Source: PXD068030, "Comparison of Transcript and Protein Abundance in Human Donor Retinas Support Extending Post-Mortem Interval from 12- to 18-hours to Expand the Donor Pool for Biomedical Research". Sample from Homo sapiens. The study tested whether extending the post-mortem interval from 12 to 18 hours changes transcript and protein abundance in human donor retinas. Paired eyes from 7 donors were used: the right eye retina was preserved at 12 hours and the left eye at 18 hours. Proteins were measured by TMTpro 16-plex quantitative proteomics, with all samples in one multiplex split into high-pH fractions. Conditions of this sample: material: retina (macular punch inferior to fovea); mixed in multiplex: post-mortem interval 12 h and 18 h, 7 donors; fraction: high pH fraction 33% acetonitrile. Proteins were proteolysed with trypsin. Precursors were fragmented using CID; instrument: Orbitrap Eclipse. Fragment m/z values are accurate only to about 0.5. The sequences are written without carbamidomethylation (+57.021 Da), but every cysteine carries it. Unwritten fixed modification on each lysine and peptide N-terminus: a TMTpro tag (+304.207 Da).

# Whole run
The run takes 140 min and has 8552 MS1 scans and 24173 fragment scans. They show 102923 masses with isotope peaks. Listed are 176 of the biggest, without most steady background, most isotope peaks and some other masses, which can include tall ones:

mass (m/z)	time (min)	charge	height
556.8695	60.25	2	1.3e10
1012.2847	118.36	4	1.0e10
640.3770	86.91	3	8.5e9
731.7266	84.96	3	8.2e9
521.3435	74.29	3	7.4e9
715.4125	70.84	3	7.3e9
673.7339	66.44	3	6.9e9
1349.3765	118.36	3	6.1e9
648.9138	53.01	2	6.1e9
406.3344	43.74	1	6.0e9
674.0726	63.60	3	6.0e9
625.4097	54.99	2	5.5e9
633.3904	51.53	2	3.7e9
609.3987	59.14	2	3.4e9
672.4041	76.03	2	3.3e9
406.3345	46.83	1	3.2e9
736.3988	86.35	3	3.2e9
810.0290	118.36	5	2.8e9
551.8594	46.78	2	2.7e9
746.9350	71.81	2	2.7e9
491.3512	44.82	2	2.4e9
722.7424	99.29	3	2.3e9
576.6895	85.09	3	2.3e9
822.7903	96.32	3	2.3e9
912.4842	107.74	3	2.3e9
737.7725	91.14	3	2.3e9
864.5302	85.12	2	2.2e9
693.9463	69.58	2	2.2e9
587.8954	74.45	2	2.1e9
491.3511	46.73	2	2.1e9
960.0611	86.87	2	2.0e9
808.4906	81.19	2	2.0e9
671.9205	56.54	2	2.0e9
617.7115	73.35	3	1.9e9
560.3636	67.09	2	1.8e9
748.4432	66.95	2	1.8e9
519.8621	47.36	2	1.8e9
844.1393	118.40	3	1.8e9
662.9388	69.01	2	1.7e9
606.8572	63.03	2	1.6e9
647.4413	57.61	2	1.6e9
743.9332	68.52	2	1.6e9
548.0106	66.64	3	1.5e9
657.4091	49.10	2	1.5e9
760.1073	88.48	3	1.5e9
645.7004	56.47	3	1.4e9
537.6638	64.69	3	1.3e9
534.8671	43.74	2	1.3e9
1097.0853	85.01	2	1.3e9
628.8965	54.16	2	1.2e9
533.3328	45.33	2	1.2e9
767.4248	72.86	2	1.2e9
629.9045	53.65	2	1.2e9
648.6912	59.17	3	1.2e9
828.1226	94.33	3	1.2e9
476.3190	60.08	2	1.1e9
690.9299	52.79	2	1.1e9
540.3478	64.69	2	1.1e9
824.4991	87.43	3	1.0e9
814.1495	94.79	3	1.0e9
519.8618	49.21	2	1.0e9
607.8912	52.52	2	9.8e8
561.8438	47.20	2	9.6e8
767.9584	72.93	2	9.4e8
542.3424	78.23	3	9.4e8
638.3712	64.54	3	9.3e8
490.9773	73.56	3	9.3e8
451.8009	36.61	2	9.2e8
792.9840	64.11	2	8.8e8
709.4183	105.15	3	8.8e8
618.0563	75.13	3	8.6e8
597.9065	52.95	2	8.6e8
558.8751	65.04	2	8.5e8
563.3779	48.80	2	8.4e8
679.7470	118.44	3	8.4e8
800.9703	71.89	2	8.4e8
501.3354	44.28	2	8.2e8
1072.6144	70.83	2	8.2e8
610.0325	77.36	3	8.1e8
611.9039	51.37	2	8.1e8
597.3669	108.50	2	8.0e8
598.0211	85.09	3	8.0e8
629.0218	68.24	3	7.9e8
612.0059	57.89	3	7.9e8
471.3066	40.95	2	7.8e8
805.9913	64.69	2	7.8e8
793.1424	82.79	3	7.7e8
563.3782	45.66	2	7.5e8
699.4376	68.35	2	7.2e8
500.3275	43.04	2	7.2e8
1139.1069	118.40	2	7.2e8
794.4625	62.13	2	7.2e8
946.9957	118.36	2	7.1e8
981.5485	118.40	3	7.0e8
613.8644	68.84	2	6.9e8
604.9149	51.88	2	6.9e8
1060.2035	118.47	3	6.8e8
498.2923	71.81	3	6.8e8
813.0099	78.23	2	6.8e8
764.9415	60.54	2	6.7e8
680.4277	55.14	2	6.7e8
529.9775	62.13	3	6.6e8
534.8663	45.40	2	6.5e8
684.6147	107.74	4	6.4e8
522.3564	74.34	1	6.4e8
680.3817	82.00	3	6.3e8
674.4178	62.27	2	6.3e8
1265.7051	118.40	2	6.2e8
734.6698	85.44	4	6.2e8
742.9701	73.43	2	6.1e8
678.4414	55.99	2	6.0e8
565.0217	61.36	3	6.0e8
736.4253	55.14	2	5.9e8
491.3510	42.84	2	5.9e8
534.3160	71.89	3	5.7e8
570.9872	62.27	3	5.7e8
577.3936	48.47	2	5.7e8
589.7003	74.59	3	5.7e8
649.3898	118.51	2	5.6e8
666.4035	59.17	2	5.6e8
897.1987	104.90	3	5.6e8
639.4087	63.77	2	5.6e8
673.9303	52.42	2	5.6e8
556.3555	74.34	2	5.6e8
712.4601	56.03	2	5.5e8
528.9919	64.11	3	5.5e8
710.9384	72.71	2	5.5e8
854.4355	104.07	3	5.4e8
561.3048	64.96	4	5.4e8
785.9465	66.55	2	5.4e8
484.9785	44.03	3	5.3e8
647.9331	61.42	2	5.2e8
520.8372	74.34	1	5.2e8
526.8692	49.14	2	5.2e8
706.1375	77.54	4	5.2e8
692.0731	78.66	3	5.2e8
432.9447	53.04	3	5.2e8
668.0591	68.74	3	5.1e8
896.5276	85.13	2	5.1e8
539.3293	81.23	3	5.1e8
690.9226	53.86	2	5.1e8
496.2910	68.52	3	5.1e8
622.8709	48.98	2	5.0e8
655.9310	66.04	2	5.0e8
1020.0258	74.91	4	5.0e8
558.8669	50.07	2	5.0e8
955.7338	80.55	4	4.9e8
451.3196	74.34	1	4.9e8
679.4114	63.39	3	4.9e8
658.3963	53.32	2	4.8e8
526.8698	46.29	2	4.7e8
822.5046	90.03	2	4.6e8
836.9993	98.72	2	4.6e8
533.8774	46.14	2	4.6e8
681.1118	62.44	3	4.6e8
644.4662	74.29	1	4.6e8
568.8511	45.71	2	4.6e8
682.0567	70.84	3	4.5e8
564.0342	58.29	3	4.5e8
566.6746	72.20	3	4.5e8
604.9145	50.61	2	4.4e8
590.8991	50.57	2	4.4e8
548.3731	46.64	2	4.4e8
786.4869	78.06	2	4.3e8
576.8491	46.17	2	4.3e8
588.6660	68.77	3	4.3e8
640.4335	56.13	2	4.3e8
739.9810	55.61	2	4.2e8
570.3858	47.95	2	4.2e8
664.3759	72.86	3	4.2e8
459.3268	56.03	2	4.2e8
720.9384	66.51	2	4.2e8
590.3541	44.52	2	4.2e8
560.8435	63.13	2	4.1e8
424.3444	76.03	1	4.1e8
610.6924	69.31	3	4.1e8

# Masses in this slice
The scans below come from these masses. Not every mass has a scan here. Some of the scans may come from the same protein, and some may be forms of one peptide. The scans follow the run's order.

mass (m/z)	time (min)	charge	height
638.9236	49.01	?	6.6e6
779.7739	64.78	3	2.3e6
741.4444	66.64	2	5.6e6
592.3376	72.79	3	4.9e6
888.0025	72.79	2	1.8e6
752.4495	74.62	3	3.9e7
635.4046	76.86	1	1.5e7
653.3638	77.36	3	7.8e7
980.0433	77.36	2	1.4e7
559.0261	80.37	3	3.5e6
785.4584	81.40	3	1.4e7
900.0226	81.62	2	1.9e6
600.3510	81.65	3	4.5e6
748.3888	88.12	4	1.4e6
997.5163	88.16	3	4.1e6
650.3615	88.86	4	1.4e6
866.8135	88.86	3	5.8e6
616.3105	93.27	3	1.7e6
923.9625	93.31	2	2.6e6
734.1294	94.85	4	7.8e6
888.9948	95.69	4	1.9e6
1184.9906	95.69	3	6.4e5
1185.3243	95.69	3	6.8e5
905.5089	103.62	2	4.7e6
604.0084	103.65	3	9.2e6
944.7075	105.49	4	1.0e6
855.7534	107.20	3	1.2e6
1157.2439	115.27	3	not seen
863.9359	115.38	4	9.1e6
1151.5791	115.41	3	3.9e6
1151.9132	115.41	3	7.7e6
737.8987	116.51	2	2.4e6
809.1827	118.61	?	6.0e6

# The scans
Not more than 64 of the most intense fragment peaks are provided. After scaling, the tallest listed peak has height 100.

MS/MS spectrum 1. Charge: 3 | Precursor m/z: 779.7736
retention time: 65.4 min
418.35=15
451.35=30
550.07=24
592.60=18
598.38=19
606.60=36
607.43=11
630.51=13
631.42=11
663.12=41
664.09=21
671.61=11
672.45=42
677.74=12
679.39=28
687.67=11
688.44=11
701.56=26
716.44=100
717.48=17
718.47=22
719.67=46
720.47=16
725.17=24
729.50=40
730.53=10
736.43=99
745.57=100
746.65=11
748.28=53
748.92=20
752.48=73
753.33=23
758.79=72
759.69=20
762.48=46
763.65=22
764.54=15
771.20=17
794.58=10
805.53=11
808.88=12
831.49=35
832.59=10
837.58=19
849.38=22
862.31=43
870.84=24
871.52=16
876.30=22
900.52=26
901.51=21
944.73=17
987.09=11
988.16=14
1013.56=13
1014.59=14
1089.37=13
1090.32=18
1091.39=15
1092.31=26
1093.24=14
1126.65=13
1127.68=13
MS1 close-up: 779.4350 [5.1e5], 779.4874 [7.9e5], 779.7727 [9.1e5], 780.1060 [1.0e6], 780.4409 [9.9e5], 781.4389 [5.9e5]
Marked peaks:
ion	m/z
y1 +K	451.35
y2 +F	598.38
y3 +M	729.50
y5 +GN	900.52
y6 +I	1013.56
y7 +I	1126.65
y10++ +M(ox)HI	762.48
b7++	550.07
b8++ +I	606.60
b9++ +I	663.12
b10++ +I	719.67
b11++ +G	748.28
b13++ +NM	870.84
y3 isotope	730.53
Best match: QVGQPM(ox)HIIIGNMFK
ID confidence: 99%
From: Aryl-hydrocarbon-interacting protein-like 1 (AIPL1, Q9NZN9)

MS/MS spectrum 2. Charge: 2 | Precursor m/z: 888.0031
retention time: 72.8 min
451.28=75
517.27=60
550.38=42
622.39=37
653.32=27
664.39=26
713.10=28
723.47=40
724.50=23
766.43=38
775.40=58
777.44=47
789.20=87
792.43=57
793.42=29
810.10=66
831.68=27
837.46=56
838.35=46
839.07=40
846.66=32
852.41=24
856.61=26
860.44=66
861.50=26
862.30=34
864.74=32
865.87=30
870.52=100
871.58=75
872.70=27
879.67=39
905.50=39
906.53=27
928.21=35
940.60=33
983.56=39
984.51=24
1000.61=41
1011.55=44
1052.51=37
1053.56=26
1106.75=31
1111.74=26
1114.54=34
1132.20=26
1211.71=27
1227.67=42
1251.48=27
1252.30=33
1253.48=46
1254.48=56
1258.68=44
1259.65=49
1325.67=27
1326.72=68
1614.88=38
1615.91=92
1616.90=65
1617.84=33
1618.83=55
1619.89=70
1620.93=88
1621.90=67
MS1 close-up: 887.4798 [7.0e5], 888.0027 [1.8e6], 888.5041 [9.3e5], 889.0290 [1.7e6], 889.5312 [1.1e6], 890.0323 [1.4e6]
Marked peaks:
ion	m/z
y1 +K	451.28
y3 +GN	622.39
y4 +T	723.47
y5 +F	870.52
y6 +L	983.56
y7 +Q	1111.74
y8 +F	1258.68
b2 +PD	517.27
b3 +F	664.39
b4 +Q	792.43
b5 +L	905.50
b6 +F	1052.51
y5-H2O	852.41
b4-NH3	775.40
y4 isotope	724.50
b4 isotope	793.42
b5 isotope	906.53
y6 isotope	984.51
b6 isotope	1053.56
Best match: PDFQLFTGNK
ID confidence: 99%
From: ERO1-like protein alpha (ERO1A, Q96HE7)

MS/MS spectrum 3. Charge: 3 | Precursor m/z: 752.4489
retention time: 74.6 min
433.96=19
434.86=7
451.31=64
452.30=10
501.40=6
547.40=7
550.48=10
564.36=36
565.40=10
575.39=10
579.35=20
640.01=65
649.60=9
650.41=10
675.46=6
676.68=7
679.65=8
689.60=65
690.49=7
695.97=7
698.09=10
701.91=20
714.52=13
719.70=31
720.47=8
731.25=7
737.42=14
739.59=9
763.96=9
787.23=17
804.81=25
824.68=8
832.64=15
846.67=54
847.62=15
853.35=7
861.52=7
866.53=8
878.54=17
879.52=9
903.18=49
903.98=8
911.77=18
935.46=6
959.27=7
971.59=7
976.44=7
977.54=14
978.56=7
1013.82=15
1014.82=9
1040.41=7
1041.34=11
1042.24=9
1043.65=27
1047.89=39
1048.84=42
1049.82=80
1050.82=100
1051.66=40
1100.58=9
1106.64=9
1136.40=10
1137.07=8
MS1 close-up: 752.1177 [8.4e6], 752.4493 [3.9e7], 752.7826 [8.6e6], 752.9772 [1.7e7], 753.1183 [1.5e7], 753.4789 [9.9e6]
Marked peaks:
ion	m/z
y1 +K	451.31
y2 +L	564.36
y4 +QW	878.54
y5 +V	977.54
y6 +E	1106.64
y9++ +KPW	911.77
b2 +EK	866.53
b2++	433.96
b4++ +PW	575.39
b5++ +E	640.01
b6++ +V	689.60
b8++ +QW	846.67
b9++ +L	903.18
y2-NH3	547.40
y4-NH3	861.52
y1 isotope	452.30
y2 isotope	565.40
y4 isotope	879.52
y5 isotope	978.56
Best match: EKPWEVQWLK
ID confidence: 99%
From: Aryl-hydrocarbon-interacting protein-like 1 (AIPL1, Q9NZN9)

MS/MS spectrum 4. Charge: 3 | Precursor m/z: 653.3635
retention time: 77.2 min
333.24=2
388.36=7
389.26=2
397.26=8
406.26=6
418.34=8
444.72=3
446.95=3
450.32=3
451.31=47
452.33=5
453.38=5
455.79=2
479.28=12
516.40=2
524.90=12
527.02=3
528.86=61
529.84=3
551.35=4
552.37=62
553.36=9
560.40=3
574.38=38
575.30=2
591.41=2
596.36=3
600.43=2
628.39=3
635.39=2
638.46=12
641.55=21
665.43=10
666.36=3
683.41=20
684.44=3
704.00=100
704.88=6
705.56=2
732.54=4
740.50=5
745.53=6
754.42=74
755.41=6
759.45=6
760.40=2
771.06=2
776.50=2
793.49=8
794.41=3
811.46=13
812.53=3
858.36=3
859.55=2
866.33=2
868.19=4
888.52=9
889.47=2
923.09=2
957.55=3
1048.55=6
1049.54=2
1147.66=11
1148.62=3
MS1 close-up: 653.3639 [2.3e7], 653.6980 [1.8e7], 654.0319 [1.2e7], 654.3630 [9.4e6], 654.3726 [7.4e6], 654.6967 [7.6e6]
Marked peaks:
ion	m/z
y1 +K	451.31
y2 +T	552.37
y3 +M	683.41
y4 +Q	811.46
y4++	406.26
y5++ +V	455.79
b1 +L	418.34
b3 +PL	628.39
b4 +M	759.45
b5 +E	888.52
b5++	444.72
b6 +C	1048.55
b6++	524.90
b7 +V	1147.66
b7++	574.38
b8++ +Q	638.46
b9++ +M	704.00
b10++ +T	754.42
y3-H2O	665.43
y4-H2O	793.49
y1 isotope	452.33
y2 isotope	553.36
y3 isotope	684.44
b4 isotope	760.40
y4 isotope	812.53
b5 isotope	889.47
b6 isotope	1049.54
b7 isotope	1148.62
Best match: LPLMECVQMTK
ID confidence: 99%
From: ATP-dependent 6-phosphofructokinase, liver type (PFKL, P17858)

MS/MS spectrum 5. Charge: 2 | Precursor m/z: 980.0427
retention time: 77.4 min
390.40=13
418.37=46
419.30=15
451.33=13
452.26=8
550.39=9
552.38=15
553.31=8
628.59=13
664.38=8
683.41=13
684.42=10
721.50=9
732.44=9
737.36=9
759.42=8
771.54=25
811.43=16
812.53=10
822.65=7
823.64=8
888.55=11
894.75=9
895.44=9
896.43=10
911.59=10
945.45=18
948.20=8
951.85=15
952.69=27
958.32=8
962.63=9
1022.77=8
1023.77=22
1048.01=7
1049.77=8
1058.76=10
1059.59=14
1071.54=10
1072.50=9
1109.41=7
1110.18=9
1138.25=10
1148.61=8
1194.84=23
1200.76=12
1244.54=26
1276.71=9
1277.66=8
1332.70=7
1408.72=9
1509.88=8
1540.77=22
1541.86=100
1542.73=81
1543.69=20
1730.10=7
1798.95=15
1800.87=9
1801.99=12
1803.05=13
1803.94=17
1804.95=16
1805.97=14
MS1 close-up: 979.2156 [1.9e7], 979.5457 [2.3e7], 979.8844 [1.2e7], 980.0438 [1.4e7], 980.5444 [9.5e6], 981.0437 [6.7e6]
Against scan 4, the neutral mass is about 1.00 Da heavier. The peaks in common include scan 4's b1, b3, b4, b5, y1, y2 and y3.
Marked peaks:
ion	m/z
y1 +K	451.33
y2 +T	552.38
y3 +M	683.41
y4 +Q(deam)	812.53
y5 +V	911.59
y6 +C	1071.54
y7 +E	1200.76
y10 +PLM	1541.86
y10++	771.54
b1 +L	418.37
b3 +PL	628.59
b4 +M	759.42
b5 +E	888.55
b8 +CVQ(deam)	1276.71
a1	390.40
b1 isotope	419.30
b8 isotope	1277.66
y10 isotope	1542.73
Best match: LPLMECVQ(deam)MTK
ID confidence: 90%
From: ATP-dependent 6-phosphofructokinase, liver type (PFKL, P17858)

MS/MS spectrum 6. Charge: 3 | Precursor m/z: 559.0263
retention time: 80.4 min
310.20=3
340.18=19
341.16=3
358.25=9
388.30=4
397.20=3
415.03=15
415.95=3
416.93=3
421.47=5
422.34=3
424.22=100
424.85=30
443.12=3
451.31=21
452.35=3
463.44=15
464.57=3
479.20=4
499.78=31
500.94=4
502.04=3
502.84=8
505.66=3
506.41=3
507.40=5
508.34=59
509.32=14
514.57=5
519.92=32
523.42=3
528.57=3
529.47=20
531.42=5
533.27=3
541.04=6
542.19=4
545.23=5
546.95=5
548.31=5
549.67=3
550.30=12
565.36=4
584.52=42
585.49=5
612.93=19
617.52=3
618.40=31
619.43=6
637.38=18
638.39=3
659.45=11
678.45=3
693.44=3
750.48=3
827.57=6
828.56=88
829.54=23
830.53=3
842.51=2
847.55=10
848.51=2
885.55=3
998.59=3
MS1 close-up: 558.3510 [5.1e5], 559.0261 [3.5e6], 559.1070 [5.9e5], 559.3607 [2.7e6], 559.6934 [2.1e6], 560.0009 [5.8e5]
Marked peaks:
ion	m/z
y1 +K	451.31
y2 +G	508.34
y3 +E	637.38
y4 +L	750.48
y5 +P	847.55
y5++	424.22
y7++ +PL	529.47
b3 +SLL	618.40
b4++ +P	358.25
b5 +L	828.56
b5++	415.03
b6++ +P	463.44
b7++ +L	519.92
b8++ +E	584.52
b9++ +G	612.93
y1 isotope	452.35
y2 isotope	509.32
y3 isotope	638.39
b5 isotope	829.54
y5 isotope	848.51
Best match: SLLPLPLEGK
ID confidence: 99%
From: Leucine-rich repeat and fibronectin type-III domain-containing protein 2 (LRFN2, Q9ULH4)

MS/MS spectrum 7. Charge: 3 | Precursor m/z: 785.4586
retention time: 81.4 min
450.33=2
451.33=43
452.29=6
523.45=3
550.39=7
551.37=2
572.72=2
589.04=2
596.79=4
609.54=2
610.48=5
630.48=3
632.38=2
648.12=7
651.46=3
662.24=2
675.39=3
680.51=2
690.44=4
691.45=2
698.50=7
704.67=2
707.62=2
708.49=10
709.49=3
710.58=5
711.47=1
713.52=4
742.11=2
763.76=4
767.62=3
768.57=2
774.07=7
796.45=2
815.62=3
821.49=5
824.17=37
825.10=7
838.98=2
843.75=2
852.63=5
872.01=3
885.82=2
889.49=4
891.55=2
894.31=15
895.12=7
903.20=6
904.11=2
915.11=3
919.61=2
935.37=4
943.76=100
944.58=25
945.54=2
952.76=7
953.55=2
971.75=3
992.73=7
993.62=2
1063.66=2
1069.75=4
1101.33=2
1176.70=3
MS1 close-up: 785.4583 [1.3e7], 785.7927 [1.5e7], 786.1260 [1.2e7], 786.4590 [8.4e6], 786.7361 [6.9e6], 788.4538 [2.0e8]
Marked peaks:
ion	m/z
y1 +K	451.33
y2 +V	550.39
y3 +T	651.46
y4 +G	708.49
y5 +L	821.49
b5	891.55
b6 +T	992.73
b7 +A	1063.66
b8 +L	1176.70
b12++	824.17
y4-H2O	690.44
b14-H2O++	894.31
b15-H2O++	943.76
y1 isotope	452.29
y2 isotope	551.37
y4-H2O isotope	691.45
y4 isotope	709.49
b6 isotope	993.62
Best match: LTMQITALNENLGTVK
ID confidence: 99%
From: Early endosome antigen 1 (EEA1, Q15075)

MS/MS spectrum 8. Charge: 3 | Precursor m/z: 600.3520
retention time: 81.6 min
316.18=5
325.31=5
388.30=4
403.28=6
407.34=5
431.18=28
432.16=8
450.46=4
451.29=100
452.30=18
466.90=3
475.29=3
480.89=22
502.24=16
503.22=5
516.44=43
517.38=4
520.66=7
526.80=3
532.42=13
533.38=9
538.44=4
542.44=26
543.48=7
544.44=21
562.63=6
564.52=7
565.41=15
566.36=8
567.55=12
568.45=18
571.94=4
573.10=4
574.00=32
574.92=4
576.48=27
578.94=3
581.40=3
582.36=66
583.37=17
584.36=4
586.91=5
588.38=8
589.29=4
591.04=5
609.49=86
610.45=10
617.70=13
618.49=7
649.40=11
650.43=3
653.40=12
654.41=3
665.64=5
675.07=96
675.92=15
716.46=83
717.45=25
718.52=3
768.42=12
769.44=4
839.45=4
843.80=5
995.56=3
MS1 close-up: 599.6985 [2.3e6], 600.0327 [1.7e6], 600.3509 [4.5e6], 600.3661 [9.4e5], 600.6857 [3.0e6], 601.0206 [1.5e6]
Marked peaks:
ion	m/z
y1 +K	451.29
y2 +M	582.36
y3 +A	653.40
y4 +D	768.42
y5 +A	839.45
y7++ +PF	542.44
b2 +GL	475.29
b3 +L	588.38
b4 +Q	716.46
b5++ +P	407.34
b6++ +F	480.89
b7++ +A	516.44
b8++ +D	574.00
b9++ +A	609.49
b10++ +M	675.07
y1 isotope	452.30
y2 isotope	583.37
b3 isotope	589.29
y3 isotope	654.41
b4 isotope	717.45
y4 isotope	769.44
Best match: GLLQPFADAMK
ID confidence: 99%
From: NADH-ubiquinone oxidoreductase chain 1 (MT-ND1, P03886)

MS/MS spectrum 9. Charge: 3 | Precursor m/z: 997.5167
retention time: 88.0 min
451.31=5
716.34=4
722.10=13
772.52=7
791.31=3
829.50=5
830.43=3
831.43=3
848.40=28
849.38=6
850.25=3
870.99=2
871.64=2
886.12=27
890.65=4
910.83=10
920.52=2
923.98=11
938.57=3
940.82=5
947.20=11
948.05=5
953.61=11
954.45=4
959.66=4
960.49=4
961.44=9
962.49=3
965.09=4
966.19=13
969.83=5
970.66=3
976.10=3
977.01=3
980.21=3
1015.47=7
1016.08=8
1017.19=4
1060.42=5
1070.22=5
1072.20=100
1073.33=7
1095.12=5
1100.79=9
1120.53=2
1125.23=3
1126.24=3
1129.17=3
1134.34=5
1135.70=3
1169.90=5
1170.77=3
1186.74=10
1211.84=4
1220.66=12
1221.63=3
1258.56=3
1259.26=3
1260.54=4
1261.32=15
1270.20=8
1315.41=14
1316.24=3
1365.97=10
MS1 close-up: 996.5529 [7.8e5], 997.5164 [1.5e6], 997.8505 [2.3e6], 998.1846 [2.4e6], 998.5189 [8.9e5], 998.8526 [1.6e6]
Marked peaks:
ion	m/z
y9	791.31
y10 +G	848.40
y11 +I	961.44
y12 +V	1060.42
y13 +C	1220.66
b8	1135.70
b11++ +HGI	722.10
b13++ +TN	829.50
b14++ +L	886.12
b15++ +C	966.19
b17++ +VI	1072.20
b18++ +G	1100.79
b19++ +G	1129.17
b20++ +D	1186.74
b23++ +GSL	1315.41
b24++ +T	1365.97
y8-H2O	716.34
y10 isotope	849.38
y11 isotope	962.49
y13 isotope	1221.63
Best match: AAAYNLVQHGITNLCVIGGDGSLTGAN
ID confidence: 99%
From: ATP-dependent 6-phosphofructokinase, liver type (PFKL, P17858)

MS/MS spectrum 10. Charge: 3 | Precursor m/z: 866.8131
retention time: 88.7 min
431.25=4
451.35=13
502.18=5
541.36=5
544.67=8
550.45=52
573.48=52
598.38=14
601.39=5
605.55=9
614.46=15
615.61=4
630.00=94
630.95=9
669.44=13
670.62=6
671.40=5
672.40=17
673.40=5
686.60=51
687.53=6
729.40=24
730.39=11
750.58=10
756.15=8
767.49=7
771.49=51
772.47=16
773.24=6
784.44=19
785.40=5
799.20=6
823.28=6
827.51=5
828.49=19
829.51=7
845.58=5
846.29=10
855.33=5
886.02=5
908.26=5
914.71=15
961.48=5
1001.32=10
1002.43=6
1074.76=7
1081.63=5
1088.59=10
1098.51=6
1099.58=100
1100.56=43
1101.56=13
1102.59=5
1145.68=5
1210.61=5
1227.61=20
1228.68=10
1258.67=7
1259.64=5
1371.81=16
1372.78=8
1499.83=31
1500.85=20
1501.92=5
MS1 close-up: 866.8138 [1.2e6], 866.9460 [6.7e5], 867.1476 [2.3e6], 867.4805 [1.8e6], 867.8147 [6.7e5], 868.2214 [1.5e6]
Marked peaks:
ion	m/z
y1 +K	451.35
y2 +M(ox)	598.38
y3 +A	669.44
y4 +D	784.44
y5 +A	855.33
y7 +PF	1099.58
y7++	550.45
y8 +Q	1227.61
y8++	614.46
y11++ +GLL	756.15
y13++ +PY	886.02
y14++ +G	914.71
b4	672.40
b5 +V	771.49
b6 +G	828.49
b8 +PY	1088.59
b9 +G	1145.68
b9++	573.48
b10 +L	1258.67
b10++	630.00
b11 +L	1371.81
b11++	686.60
b12 +Q	1499.83
b12++	750.58
b13++ +P	799.20
b15++ +FA	908.26
b17++ +DA	1001.32
b18++ +M(ox)	1074.76
y4-NH3	767.49
y7-H2O	1081.63
y8-NH3	1210.61
a2	431.25
y3 isotope	670.62
b4 isotope	673.40
b5 isotope	772.47
y4 isotope	785.40
b6 isotope	829.51
y7 isotope	1100.56
y8 isotope	1228.68
b10 isotope	1259.64
b11 isotope	1372.78
b12 isotope	1500.85
Best match: GPNVVGPYGLLQPFADAM(ox)K
ID confidence: 99%
From: NADH-ubiquinone oxidoreductase chain 1 (MT-ND1, P03886)

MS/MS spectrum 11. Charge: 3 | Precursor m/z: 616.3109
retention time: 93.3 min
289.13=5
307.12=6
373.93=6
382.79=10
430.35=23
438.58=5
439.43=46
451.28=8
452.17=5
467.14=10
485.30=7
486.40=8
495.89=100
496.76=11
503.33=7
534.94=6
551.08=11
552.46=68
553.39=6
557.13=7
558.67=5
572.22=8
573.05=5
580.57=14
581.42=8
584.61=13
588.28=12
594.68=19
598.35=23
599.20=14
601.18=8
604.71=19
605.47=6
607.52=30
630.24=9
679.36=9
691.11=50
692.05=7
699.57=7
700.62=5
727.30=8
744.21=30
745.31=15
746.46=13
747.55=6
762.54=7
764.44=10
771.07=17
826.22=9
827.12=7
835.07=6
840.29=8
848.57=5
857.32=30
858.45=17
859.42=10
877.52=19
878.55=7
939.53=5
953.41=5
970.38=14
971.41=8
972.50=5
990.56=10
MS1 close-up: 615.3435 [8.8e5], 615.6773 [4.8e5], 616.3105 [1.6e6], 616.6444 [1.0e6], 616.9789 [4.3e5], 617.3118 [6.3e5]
Marked peaks:
ion	m/z
y2 +QC	307.12
y3 +C	467.14
y4 +Y	630.24
y5 +N	744.21
y6 +L	857.32
y7 +I	970.38
b4	764.44
b5 +L	877.52
b5++	439.43
b6 +I	990.56
b6++	495.89
b7++ +L	552.46
b9++ +NY	691.11
b10++ +C	771.07
b11++ +Q	835.07
y2-H2O	289.13
y5-NH3	727.30
y6-NH3	840.29
y7-NH3	953.41
y5 isotope	745.31
y6 isotope	858.45
b5 isotope	878.55
y7 isotope	971.41
Best match: MINTLILNYCQC
ID confidence: 99%
From: Aryl-hydrocarbon-interacting protein-like 1 (AIPL1, Q9NZN9)

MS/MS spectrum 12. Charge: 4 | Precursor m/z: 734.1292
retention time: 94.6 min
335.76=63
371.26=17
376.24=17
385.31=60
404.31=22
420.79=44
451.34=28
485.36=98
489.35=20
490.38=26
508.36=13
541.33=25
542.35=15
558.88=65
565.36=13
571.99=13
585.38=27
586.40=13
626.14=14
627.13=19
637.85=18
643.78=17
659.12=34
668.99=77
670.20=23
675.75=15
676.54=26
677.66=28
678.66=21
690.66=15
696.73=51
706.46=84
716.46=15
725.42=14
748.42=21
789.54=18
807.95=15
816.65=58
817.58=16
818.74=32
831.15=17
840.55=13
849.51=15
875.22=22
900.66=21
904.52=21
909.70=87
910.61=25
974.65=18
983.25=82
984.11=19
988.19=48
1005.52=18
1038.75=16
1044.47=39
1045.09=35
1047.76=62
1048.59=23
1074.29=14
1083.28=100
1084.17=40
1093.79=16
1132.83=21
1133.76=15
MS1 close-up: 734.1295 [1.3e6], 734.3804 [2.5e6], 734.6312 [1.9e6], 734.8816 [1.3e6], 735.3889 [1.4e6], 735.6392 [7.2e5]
Marked peaks:
ion	m/z
y5	585.38
y6 +Y	748.42
y8 +GV	904.52
y9 +T	1005.52
y10++ +H	571.99
y14++	816.65
y15++ +W	909.70
y16++ +F	983.25
y17++ +E	1047.76
y18++ +A	1083.28
y19++ +V	1132.83
b1 +V	404.31
b2 +H	541.33
b3++ +E	335.76
b4++ +V	385.31
b5 +A	840.55
b5++	420.79
b6++ +E	485.36
b7++ +F	558.88
b10++ +WCD	789.54
b15++	1044.47
b15+++	696.73
b16++ +V	1093.79
a1	376.24
y5 isotope	586.40
Best match: VHEVAEFWCDTIHTGVYPILSR
ID confidence: 99%
From: Aryl-hydrocarbon-interacting protein-like 1 (AIPL1, Q9NZN9)

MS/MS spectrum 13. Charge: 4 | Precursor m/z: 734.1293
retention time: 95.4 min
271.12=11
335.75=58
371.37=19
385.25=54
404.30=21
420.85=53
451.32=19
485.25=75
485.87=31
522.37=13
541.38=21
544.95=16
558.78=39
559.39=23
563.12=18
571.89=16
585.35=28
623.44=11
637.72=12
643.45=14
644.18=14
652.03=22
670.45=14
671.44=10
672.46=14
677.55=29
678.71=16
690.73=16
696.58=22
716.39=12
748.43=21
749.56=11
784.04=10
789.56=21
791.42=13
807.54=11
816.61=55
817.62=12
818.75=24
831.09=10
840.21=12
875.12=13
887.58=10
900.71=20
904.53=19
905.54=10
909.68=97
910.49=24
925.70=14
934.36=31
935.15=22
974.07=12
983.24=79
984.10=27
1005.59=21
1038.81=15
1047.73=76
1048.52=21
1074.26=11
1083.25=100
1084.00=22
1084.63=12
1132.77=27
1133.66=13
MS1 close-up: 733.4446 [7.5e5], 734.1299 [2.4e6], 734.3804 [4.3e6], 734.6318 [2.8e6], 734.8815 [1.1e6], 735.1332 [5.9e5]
The same precursor as scan 12. Recurring here: that scan's y9, y10++, y14++, y15++, y16++, y17++, y18++ and y19++.
Marked peaks:
ion	m/z
y5	585.35
y6 +Y	748.43
y8 +GV	904.53
y9 +T	1005.59
y10++ +H	571.89
y14++	816.61
y15++ +W	909.68
y16++ +F	983.24
y17++ +E	1047.73
y18++ +A	1083.25
y19++ +V	1132.77
b1 +V	404.30
b2 +H	541.38
b3 +E	670.45
b3++	335.75
b4++ +V	385.25
b5++ +A	420.85
b6++ +E	485.25
b7++ +F	558.78
b8++ +W	652.03
b10++ +CD	789.56
b11-H2O++	831.09
b12-H2O++ or y8-NH3	887.58
y6 isotope	749.56
y8 isotope	905.54
Best match: VHEVAEFWCDTIHTGVYPILSR
ID confidence: 99%
From: Aryl-hydrocarbon-interacting protein-like 1 (AIPL1, Q9NZN9)

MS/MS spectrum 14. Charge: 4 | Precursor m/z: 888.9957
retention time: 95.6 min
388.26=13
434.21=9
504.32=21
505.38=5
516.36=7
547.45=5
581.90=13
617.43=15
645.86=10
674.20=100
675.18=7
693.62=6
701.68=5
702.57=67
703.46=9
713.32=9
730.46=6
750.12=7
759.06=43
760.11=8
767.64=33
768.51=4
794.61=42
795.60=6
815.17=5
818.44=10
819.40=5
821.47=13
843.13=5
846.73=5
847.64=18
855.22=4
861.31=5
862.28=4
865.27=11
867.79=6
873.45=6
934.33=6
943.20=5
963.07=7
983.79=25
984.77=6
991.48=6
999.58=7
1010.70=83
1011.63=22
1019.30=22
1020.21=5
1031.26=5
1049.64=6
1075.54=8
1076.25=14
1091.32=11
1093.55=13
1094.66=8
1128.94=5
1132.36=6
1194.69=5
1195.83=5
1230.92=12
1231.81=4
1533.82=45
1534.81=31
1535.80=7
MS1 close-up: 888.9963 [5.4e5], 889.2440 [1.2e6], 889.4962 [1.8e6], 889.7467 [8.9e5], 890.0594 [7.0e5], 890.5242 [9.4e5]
Marked peaks:
ion	m/z
y5	713.32
y9	1093.55
y9++	547.45
y10 +T	1194.69
y13 +PEL	1533.82
y13++	767.64
y14++ +K	983.79
y15++ +A	1019.30
y17++ +LL	1132.36
b1 +E	434.21
b5	818.44
b8 +SSG	1049.64
b9++ +L	581.90
b11++ +QL	702.57
b13++ +LA	794.61
b14++ +K	1010.70
b18++	1230.92
y16++ or y9-H2O	1075.54
b5 isotope	819.40
y9 isotope	1094.66
y10 isotope	1195.83
y13 isotope	1534.81
Best match: EPTGESSGLQLLAKPELTPLGIFYNNR
ID confidence: 90%
From: Cell surface hyaluronidase CEMIP2 (CEMIP2, Q9UHN6)

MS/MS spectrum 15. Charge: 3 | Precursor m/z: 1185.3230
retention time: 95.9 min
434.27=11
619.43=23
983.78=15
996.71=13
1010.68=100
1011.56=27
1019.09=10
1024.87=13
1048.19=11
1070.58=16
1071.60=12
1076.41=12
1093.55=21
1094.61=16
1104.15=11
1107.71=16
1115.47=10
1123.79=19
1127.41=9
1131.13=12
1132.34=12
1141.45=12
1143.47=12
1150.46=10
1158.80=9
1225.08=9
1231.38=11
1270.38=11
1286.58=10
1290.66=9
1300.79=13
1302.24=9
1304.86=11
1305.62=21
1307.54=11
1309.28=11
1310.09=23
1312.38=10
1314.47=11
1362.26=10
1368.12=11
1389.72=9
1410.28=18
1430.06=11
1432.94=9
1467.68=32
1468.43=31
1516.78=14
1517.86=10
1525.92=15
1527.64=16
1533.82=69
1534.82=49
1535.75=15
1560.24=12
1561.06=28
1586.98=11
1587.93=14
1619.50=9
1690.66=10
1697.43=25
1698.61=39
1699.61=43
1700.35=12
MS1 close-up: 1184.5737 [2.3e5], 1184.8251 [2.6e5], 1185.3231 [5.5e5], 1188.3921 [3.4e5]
Marked peaks:
ion	m/z
y8	996.71
y9 +P	1093.55
y11 +LT	1307.54
y13 +PE	1533.82
y14++ +K	983.78
y15++ +A	1019.09
y17++ +LL	1132.34
y22++	1368.12
y23++ +E	1432.94
y26++ +PTG	1560.24
b1 +E	434.27
b10	1290.66
b12 +LL	1516.78
b13 +A	1587.93
b14++ +K	1010.68
b16++ +PE	1123.79
b19-H2O++	1270.38
y9 isotope	1094.61
b12 isotope	1517.86
y13 isotope	1534.82
Best match: EPTGESSGLQLLAKPELTPLGIFYNNR as its M+1 isotope
ID confidence: 90%
From: Cell surface hyaluronidase CEMIP2 (CEMIP2, Q9UHN6)

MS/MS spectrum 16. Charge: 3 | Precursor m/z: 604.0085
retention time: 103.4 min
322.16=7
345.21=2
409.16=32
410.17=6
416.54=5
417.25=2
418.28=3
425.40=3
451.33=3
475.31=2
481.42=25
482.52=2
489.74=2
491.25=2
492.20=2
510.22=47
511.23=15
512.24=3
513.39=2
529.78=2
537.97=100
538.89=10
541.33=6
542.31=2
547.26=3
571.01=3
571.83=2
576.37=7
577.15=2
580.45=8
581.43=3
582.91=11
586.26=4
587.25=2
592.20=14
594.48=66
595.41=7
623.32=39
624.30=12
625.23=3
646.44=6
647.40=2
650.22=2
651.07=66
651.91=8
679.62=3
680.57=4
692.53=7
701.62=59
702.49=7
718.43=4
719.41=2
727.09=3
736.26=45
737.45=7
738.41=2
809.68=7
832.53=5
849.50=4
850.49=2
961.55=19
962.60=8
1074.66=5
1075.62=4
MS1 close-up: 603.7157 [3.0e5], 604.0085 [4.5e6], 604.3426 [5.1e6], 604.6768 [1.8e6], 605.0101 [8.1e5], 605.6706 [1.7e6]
Marked peaks:
ion	m/z
y2 +M(ox)R	322.16
y3 +S	409.16
y4 +T	510.22
y5 +L	623.32
y7 +IL	849.50
y7++	425.40
y9++ +WE	582.91
b1 +L	418.28
b2 +E	547.26
b3 +V	646.44
b4 +W	832.53
b5 +E	961.55
b6 +I	1074.66
b6++	537.97
b7++ +L	594.48
b8++ +L	651.07
b9++ +T	701.62
y4-H2O	492.20
y6-H2O	718.43
b5++ or y8-NH3++	481.42
y6 or b10-H2O++	736.26
y3 isotope	410.17
y4 isotope	511.23
y5 isotope	624.30
b3 isotope	647.40
y6-H2O isotope	719.41
y7 isotope	850.49
b5 isotope	962.60
b6 isotope	1075.62
Best match: LEVWEILLTSM(ox)R
ID confidence: 99%
From: Aryl-hydrocarbon-interacting protein-like 1 (AIPL1, Q9NZN9)

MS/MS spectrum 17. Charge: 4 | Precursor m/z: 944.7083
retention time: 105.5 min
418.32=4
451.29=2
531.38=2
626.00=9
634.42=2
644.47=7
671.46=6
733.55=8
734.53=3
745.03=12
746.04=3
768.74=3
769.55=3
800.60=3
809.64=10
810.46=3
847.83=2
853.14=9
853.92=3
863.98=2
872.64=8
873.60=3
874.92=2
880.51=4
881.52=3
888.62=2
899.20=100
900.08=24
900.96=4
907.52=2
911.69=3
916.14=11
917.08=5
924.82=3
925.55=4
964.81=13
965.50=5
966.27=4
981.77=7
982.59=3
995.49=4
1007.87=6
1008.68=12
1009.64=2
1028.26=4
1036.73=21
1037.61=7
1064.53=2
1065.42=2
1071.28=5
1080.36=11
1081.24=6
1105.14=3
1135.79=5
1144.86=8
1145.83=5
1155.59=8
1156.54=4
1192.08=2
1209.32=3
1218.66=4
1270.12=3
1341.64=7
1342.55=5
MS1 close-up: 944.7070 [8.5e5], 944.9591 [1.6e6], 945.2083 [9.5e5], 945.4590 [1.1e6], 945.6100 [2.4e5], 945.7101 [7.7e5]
Marked peaks:
ion	m/z
y1 +K	451.29
y12++	899.20
y13++ +M	964.81
y15++ +GS	1036.73
y16++ +S	1080.36
b1 +I	418.32
b3 +SE	634.42
b4 +V	733.55
b5 +F	880.51
b6 +D	995.49
b7 +C	1155.59
b8 +W	1341.64
b9++ +F	745.03
b10++ +E	809.64
b11++ +S	853.14
b13-H2O++	916.14
b4 isotope	734.53
b7 isotope	1156.54
b8 isotope	1342.55
Best match: ISEVFDCWFESGSMPYAQVHYPFENK
ID confidence: 99%
From: Isoleucine--tRNA ligase, cytoplasmic (IARS1, P41252)

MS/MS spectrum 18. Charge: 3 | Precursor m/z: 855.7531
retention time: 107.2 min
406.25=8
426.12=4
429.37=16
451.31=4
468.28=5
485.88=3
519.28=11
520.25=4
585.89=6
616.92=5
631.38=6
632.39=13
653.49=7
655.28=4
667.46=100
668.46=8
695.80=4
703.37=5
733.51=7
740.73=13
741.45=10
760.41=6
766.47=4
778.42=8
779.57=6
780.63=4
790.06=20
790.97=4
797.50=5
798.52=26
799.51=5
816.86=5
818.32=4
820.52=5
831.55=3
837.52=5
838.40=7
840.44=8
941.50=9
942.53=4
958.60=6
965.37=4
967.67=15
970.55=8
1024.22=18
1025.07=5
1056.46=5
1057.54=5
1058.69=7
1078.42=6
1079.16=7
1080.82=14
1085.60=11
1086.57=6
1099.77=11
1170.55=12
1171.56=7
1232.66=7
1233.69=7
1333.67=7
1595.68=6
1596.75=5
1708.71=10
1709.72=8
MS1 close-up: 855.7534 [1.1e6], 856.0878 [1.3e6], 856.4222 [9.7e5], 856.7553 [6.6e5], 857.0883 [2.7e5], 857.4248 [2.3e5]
Marked peaks:
ion	m/z
y3 +CAR	406.25
y4 +L	519.28
y5 +L	632.39
y6 +A	703.37
y8++ +PG	429.37
y9 +L	970.55
y9++	485.88
y10 +D	1085.60
y11 +F	1232.66
y11++	616.92
b1 +Y	468.28
b2 +Y	631.38
b3 +F	778.42
b4 +Y	941.50
b5 +D	1056.46
b6 +N	1170.55
b7 +Y	1333.67
b7++	667.46
b9 +FD	1595.68
b9++	798.52
b10 +L	1708.71
b13++ +PGA	967.67
b14++ +L	1024.22
b15++ +L	1080.82
y8-NH3	840.44
b13-H2O++	958.60
y4 isotope	520.25
b4 isotope	942.53
y10 isotope	1086.57
b6 isotope	1171.56
y11 isotope	1233.69
b9 isotope	1596.75
b10 isotope	1709.72
Best match: YYFYDNYFDLPGALLCAR
ID confidence: 99%
From: 5'-nucleotidase domain-containing protein 1 (NT5DC1, Q5TFE4)

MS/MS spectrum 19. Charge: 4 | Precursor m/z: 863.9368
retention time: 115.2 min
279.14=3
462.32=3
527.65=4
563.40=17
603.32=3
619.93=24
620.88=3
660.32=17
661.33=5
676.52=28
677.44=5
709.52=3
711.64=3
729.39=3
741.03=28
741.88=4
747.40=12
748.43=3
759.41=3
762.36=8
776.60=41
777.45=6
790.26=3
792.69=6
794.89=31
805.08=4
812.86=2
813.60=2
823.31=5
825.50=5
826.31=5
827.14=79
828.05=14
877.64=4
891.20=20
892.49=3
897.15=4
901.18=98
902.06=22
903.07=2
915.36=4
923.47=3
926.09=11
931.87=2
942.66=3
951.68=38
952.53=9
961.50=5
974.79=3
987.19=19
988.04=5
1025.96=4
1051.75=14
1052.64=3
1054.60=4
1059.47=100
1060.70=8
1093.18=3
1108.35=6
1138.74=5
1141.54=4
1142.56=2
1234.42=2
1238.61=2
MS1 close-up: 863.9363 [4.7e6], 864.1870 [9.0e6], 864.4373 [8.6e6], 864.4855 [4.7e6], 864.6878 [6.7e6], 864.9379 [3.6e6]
Marked peaks:
ion	m/z
y5	603.32
y6 +G	660.32
y7 +S	747.40
y9 +TL	961.50
y15++	794.89
y17++ +PD	901.18
y18++ +T	951.68
y19++ +A	987.19
y20++ +E	1051.75
b6	923.47
b7 +M	1054.60
b8++ +A	563.40
b9 +L	1238.61
b9++	619.93
b10++ +L	676.52
b11++ +E	741.03
b12++ +A	776.60
b13++ +T	827.14
y7-H2O	729.39
y6 isotope	661.33
y7 isotope	748.43
Best match: MGMEAVMALLEATPDTPACVVTLSGNQSVR
ID confidence: 90%
From: ATP-dependent 6-phosphofructokinase, liver type (PFKL, P17858)

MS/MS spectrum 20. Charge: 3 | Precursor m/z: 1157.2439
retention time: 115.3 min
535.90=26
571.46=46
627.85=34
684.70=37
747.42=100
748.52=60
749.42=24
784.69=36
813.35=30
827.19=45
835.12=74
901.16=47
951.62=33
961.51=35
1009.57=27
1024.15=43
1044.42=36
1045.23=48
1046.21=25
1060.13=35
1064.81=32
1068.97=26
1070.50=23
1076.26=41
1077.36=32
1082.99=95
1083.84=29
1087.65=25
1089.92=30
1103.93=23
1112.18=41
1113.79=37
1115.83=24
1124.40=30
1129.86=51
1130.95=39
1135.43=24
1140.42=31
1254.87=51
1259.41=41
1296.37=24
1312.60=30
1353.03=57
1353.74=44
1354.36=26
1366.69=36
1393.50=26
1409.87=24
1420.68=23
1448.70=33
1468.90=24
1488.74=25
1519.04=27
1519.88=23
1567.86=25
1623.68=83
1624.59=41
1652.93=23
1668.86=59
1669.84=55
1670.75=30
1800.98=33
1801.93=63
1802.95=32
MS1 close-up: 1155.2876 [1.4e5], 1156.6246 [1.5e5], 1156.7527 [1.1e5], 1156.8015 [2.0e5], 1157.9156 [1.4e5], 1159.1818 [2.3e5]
Marked peaks:
ion	m/z
y7	747.42
y9 +TL	961.51
y17	1800.98
y17++	901.16
y18++ +T	951.62
b7	1070.50
b7++	535.90
b12	1567.86
b13 +T	1668.86
b21++	1254.87
b22-H2O++	1296.37
y7 isotope	748.52
b13 isotope	1669.84
Best match: M(ox)GMEAVMALLEATPDTPACVVTLSGNQSVR as its M+1 isotope
ID confidence: 25%
Other possibilities: MGMEAVM(ox)ALLEATPDTPACVVTLSGNQSVR as its M+1 isotope (confidence 20%); MGM(ox)EAVMALLEATPDTPACVVTLSGNQSVR as its M+1 isotope (confidence 15%)
From: ATP-dependent 6-phosphofructokinase, liver type (PFKL, P17858), if the peptide is right

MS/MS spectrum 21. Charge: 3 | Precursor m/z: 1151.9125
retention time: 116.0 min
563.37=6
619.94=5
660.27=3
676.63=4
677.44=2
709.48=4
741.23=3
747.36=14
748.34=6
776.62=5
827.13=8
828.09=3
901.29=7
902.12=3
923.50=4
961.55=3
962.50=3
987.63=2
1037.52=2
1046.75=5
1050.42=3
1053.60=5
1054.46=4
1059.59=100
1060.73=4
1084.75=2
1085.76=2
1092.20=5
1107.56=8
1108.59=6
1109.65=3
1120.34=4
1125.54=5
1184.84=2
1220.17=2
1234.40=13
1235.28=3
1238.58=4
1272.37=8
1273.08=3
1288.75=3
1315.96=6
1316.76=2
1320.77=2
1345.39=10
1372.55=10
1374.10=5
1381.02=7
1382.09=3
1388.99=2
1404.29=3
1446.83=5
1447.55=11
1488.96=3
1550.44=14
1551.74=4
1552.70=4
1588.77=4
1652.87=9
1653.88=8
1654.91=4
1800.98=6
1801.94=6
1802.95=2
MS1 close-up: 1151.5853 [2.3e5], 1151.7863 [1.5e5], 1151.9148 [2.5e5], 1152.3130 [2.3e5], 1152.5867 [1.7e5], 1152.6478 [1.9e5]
Marked peaks:
ion	m/z
y7	747.36
y9 +TL	961.55
y15	1588.77
y17 +PD	1800.98
b6	923.50
b8 +MA	1125.54
b9 +L	1238.58
b12 +LEA	1551.74
b13 +T	1652.87
y13-H2O	1372.55
b8-H2O	1107.56
y7 isotope	748.34
b8-H2O isotope	1108.59
b12 isotope	1552.70
b13 isotope	1653.88
y17 isotope	1801.94
Best match: MGMEAVMALLEATPDTPACVVTLSGNQSVR as its M+1 isotope
ID confidence: 90%
From: ATP-dependent 6-phosphofructokinase, liver type (PFKL, P17858)

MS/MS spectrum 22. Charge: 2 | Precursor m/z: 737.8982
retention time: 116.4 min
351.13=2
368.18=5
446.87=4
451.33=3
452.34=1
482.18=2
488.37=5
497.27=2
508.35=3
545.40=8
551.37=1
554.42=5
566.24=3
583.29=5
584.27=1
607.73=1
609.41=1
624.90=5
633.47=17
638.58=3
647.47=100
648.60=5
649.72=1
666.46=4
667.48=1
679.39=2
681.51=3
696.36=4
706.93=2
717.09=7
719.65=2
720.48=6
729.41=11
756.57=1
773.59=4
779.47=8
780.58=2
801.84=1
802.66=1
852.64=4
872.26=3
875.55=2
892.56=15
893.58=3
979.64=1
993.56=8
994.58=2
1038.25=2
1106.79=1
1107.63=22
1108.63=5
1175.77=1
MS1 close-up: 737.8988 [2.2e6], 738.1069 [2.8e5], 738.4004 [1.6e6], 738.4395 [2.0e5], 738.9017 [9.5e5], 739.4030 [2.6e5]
Marked peaks:
ion	m/z
y2 +WY	368.18
y3 +N	482.18
y4 +T	583.29
y5 +L	696.36
b3 +FVD	666.46
b4 +I	779.47
b5 +L	892.56
b6 +T	993.56
b7 +N	1107.63
y2-NH3	351.13
y4-NH3	566.24
y4 isotope	584.27
b3 isotope	667.48
b4 isotope	780.58
b5 isotope	893.58
b6 isotope	994.58
b7 isotope	1108.63
Best match: FVDILTNWY
ID confidence: 99%
From: Isoleucine--tRNA ligase, cytoplasmic (IARS1, P41252)

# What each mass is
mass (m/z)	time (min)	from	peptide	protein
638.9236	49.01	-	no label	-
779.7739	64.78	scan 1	QVGQPM(ox)HIIIGNMFK	AIPL1
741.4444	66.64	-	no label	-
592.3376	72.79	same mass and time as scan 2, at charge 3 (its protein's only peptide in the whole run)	PDFQLFTGNK	ERO1A (rests on one peptide)
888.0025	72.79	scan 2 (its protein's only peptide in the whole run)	PDFQLFTGNK	ERO1A (rests on one peptide)
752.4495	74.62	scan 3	EKPWEVQWLK	AIPL1
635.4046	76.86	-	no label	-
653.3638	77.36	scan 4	LPLMECVQMTK	PFKL
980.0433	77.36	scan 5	LPLMECVQ(deam)MTK	PFKL
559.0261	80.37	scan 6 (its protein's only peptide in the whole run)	SLLPLPLEGK	LRFN2 (rests on one peptide)
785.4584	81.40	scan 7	LTMQITALNENLGTVK	EEA1
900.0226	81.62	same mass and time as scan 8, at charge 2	GLLQPFADAMK	MT-ND1
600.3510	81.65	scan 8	GLLQPFADAMK	MT-ND1
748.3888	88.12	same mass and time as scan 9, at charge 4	AAAYNLVQHGITNLCVIGGDGSLTGAN	PFKL
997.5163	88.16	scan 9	AAAYNLVQHGITNLCVIGGDGSLTGAN	PFKL
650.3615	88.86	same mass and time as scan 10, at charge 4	GPNVVGPYGLLQPFADAM(ox)K	MT-ND1
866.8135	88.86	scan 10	GPNVVGPYGLLQPFADAM(ox)K	MT-ND1
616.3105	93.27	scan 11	MINTLILNYCQC	AIPL1
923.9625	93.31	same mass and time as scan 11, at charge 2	MINTLILNYCQC	AIPL1
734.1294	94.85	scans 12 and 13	VHEVAEFWCDTIHTGVYPILSR	AIPL1
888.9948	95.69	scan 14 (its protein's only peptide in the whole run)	EPTGESSGLQLLAKPELTPLGIFYNNR	CEMIP2 (rests on one peptide)
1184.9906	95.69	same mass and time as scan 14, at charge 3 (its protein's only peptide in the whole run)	EPTGESSGLQLLAKPELTPLGIFYNNR	CEMIP2 (rests on one peptide)
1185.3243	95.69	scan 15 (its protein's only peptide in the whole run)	EPTGESSGLQLLAKPELTPLGIFYNNR as its M+1 isotope	CEMIP2 (rests on one peptide)
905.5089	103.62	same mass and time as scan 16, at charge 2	LEVWEILLTSM(ox)R	AIPL1
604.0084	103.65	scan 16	LEVWEILLTSM(ox)R	AIPL1
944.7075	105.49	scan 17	ISEVFDCWFESGSMPYAQVHYPFENK	IARS1
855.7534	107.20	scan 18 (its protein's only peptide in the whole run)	YYFYDNYFDLPGALLCAR	NT5DC1 (rests on one peptide)
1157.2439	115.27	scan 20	M(ox)GMEAVMALLEATPDTPACVVTLSGNQSVR as its M+1 isotope (only a guess)	PFKL, if the peptide is right
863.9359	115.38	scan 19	MGMEAVMALLEATPDTPACVVTLSGNQSVR	PFKL
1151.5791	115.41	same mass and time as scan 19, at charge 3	MGMEAVMALLEATPDTPACVVTLSGNQSVR	PFKL
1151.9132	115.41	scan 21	MGMEAVMALLEATPDTPACVVTLSGNQSVR as its M+1 isotope	PFKL
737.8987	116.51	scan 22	FVDILTNWY	IARS1
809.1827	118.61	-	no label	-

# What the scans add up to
- Scans 1, 3, 11, 12, 13 and 16: 5 peptides of Aryl-hydrocarbon-interacting protein-like 1 (AIPL1, Q9NZN9). These scans cover residues 54-102, 215-224 and 228-239 of its 384 residues.
- Scans 4, 5, 9, 19 and 21: 3 peptides of ATP-dependent 6-phosphofructokinase, liver type (PFKL, P17858). These scans cover residues 100-126 and 316-356 of its 780 residues. Scan 20 may belong here too.
- Scans 8 and 10: 2 peptides of NADH-ubiquinone oxidoreductase chain 1 (MT-ND1, P03886). These scans cover residues 36-54 of its 318 residues.
- Scans 17 and 22: 2 peptides of Isoleucine--tRNA ligase, cytoplasmic (IARS1, P41252). These scans cover residues 520-545 and 726-734 of its 1262 residues.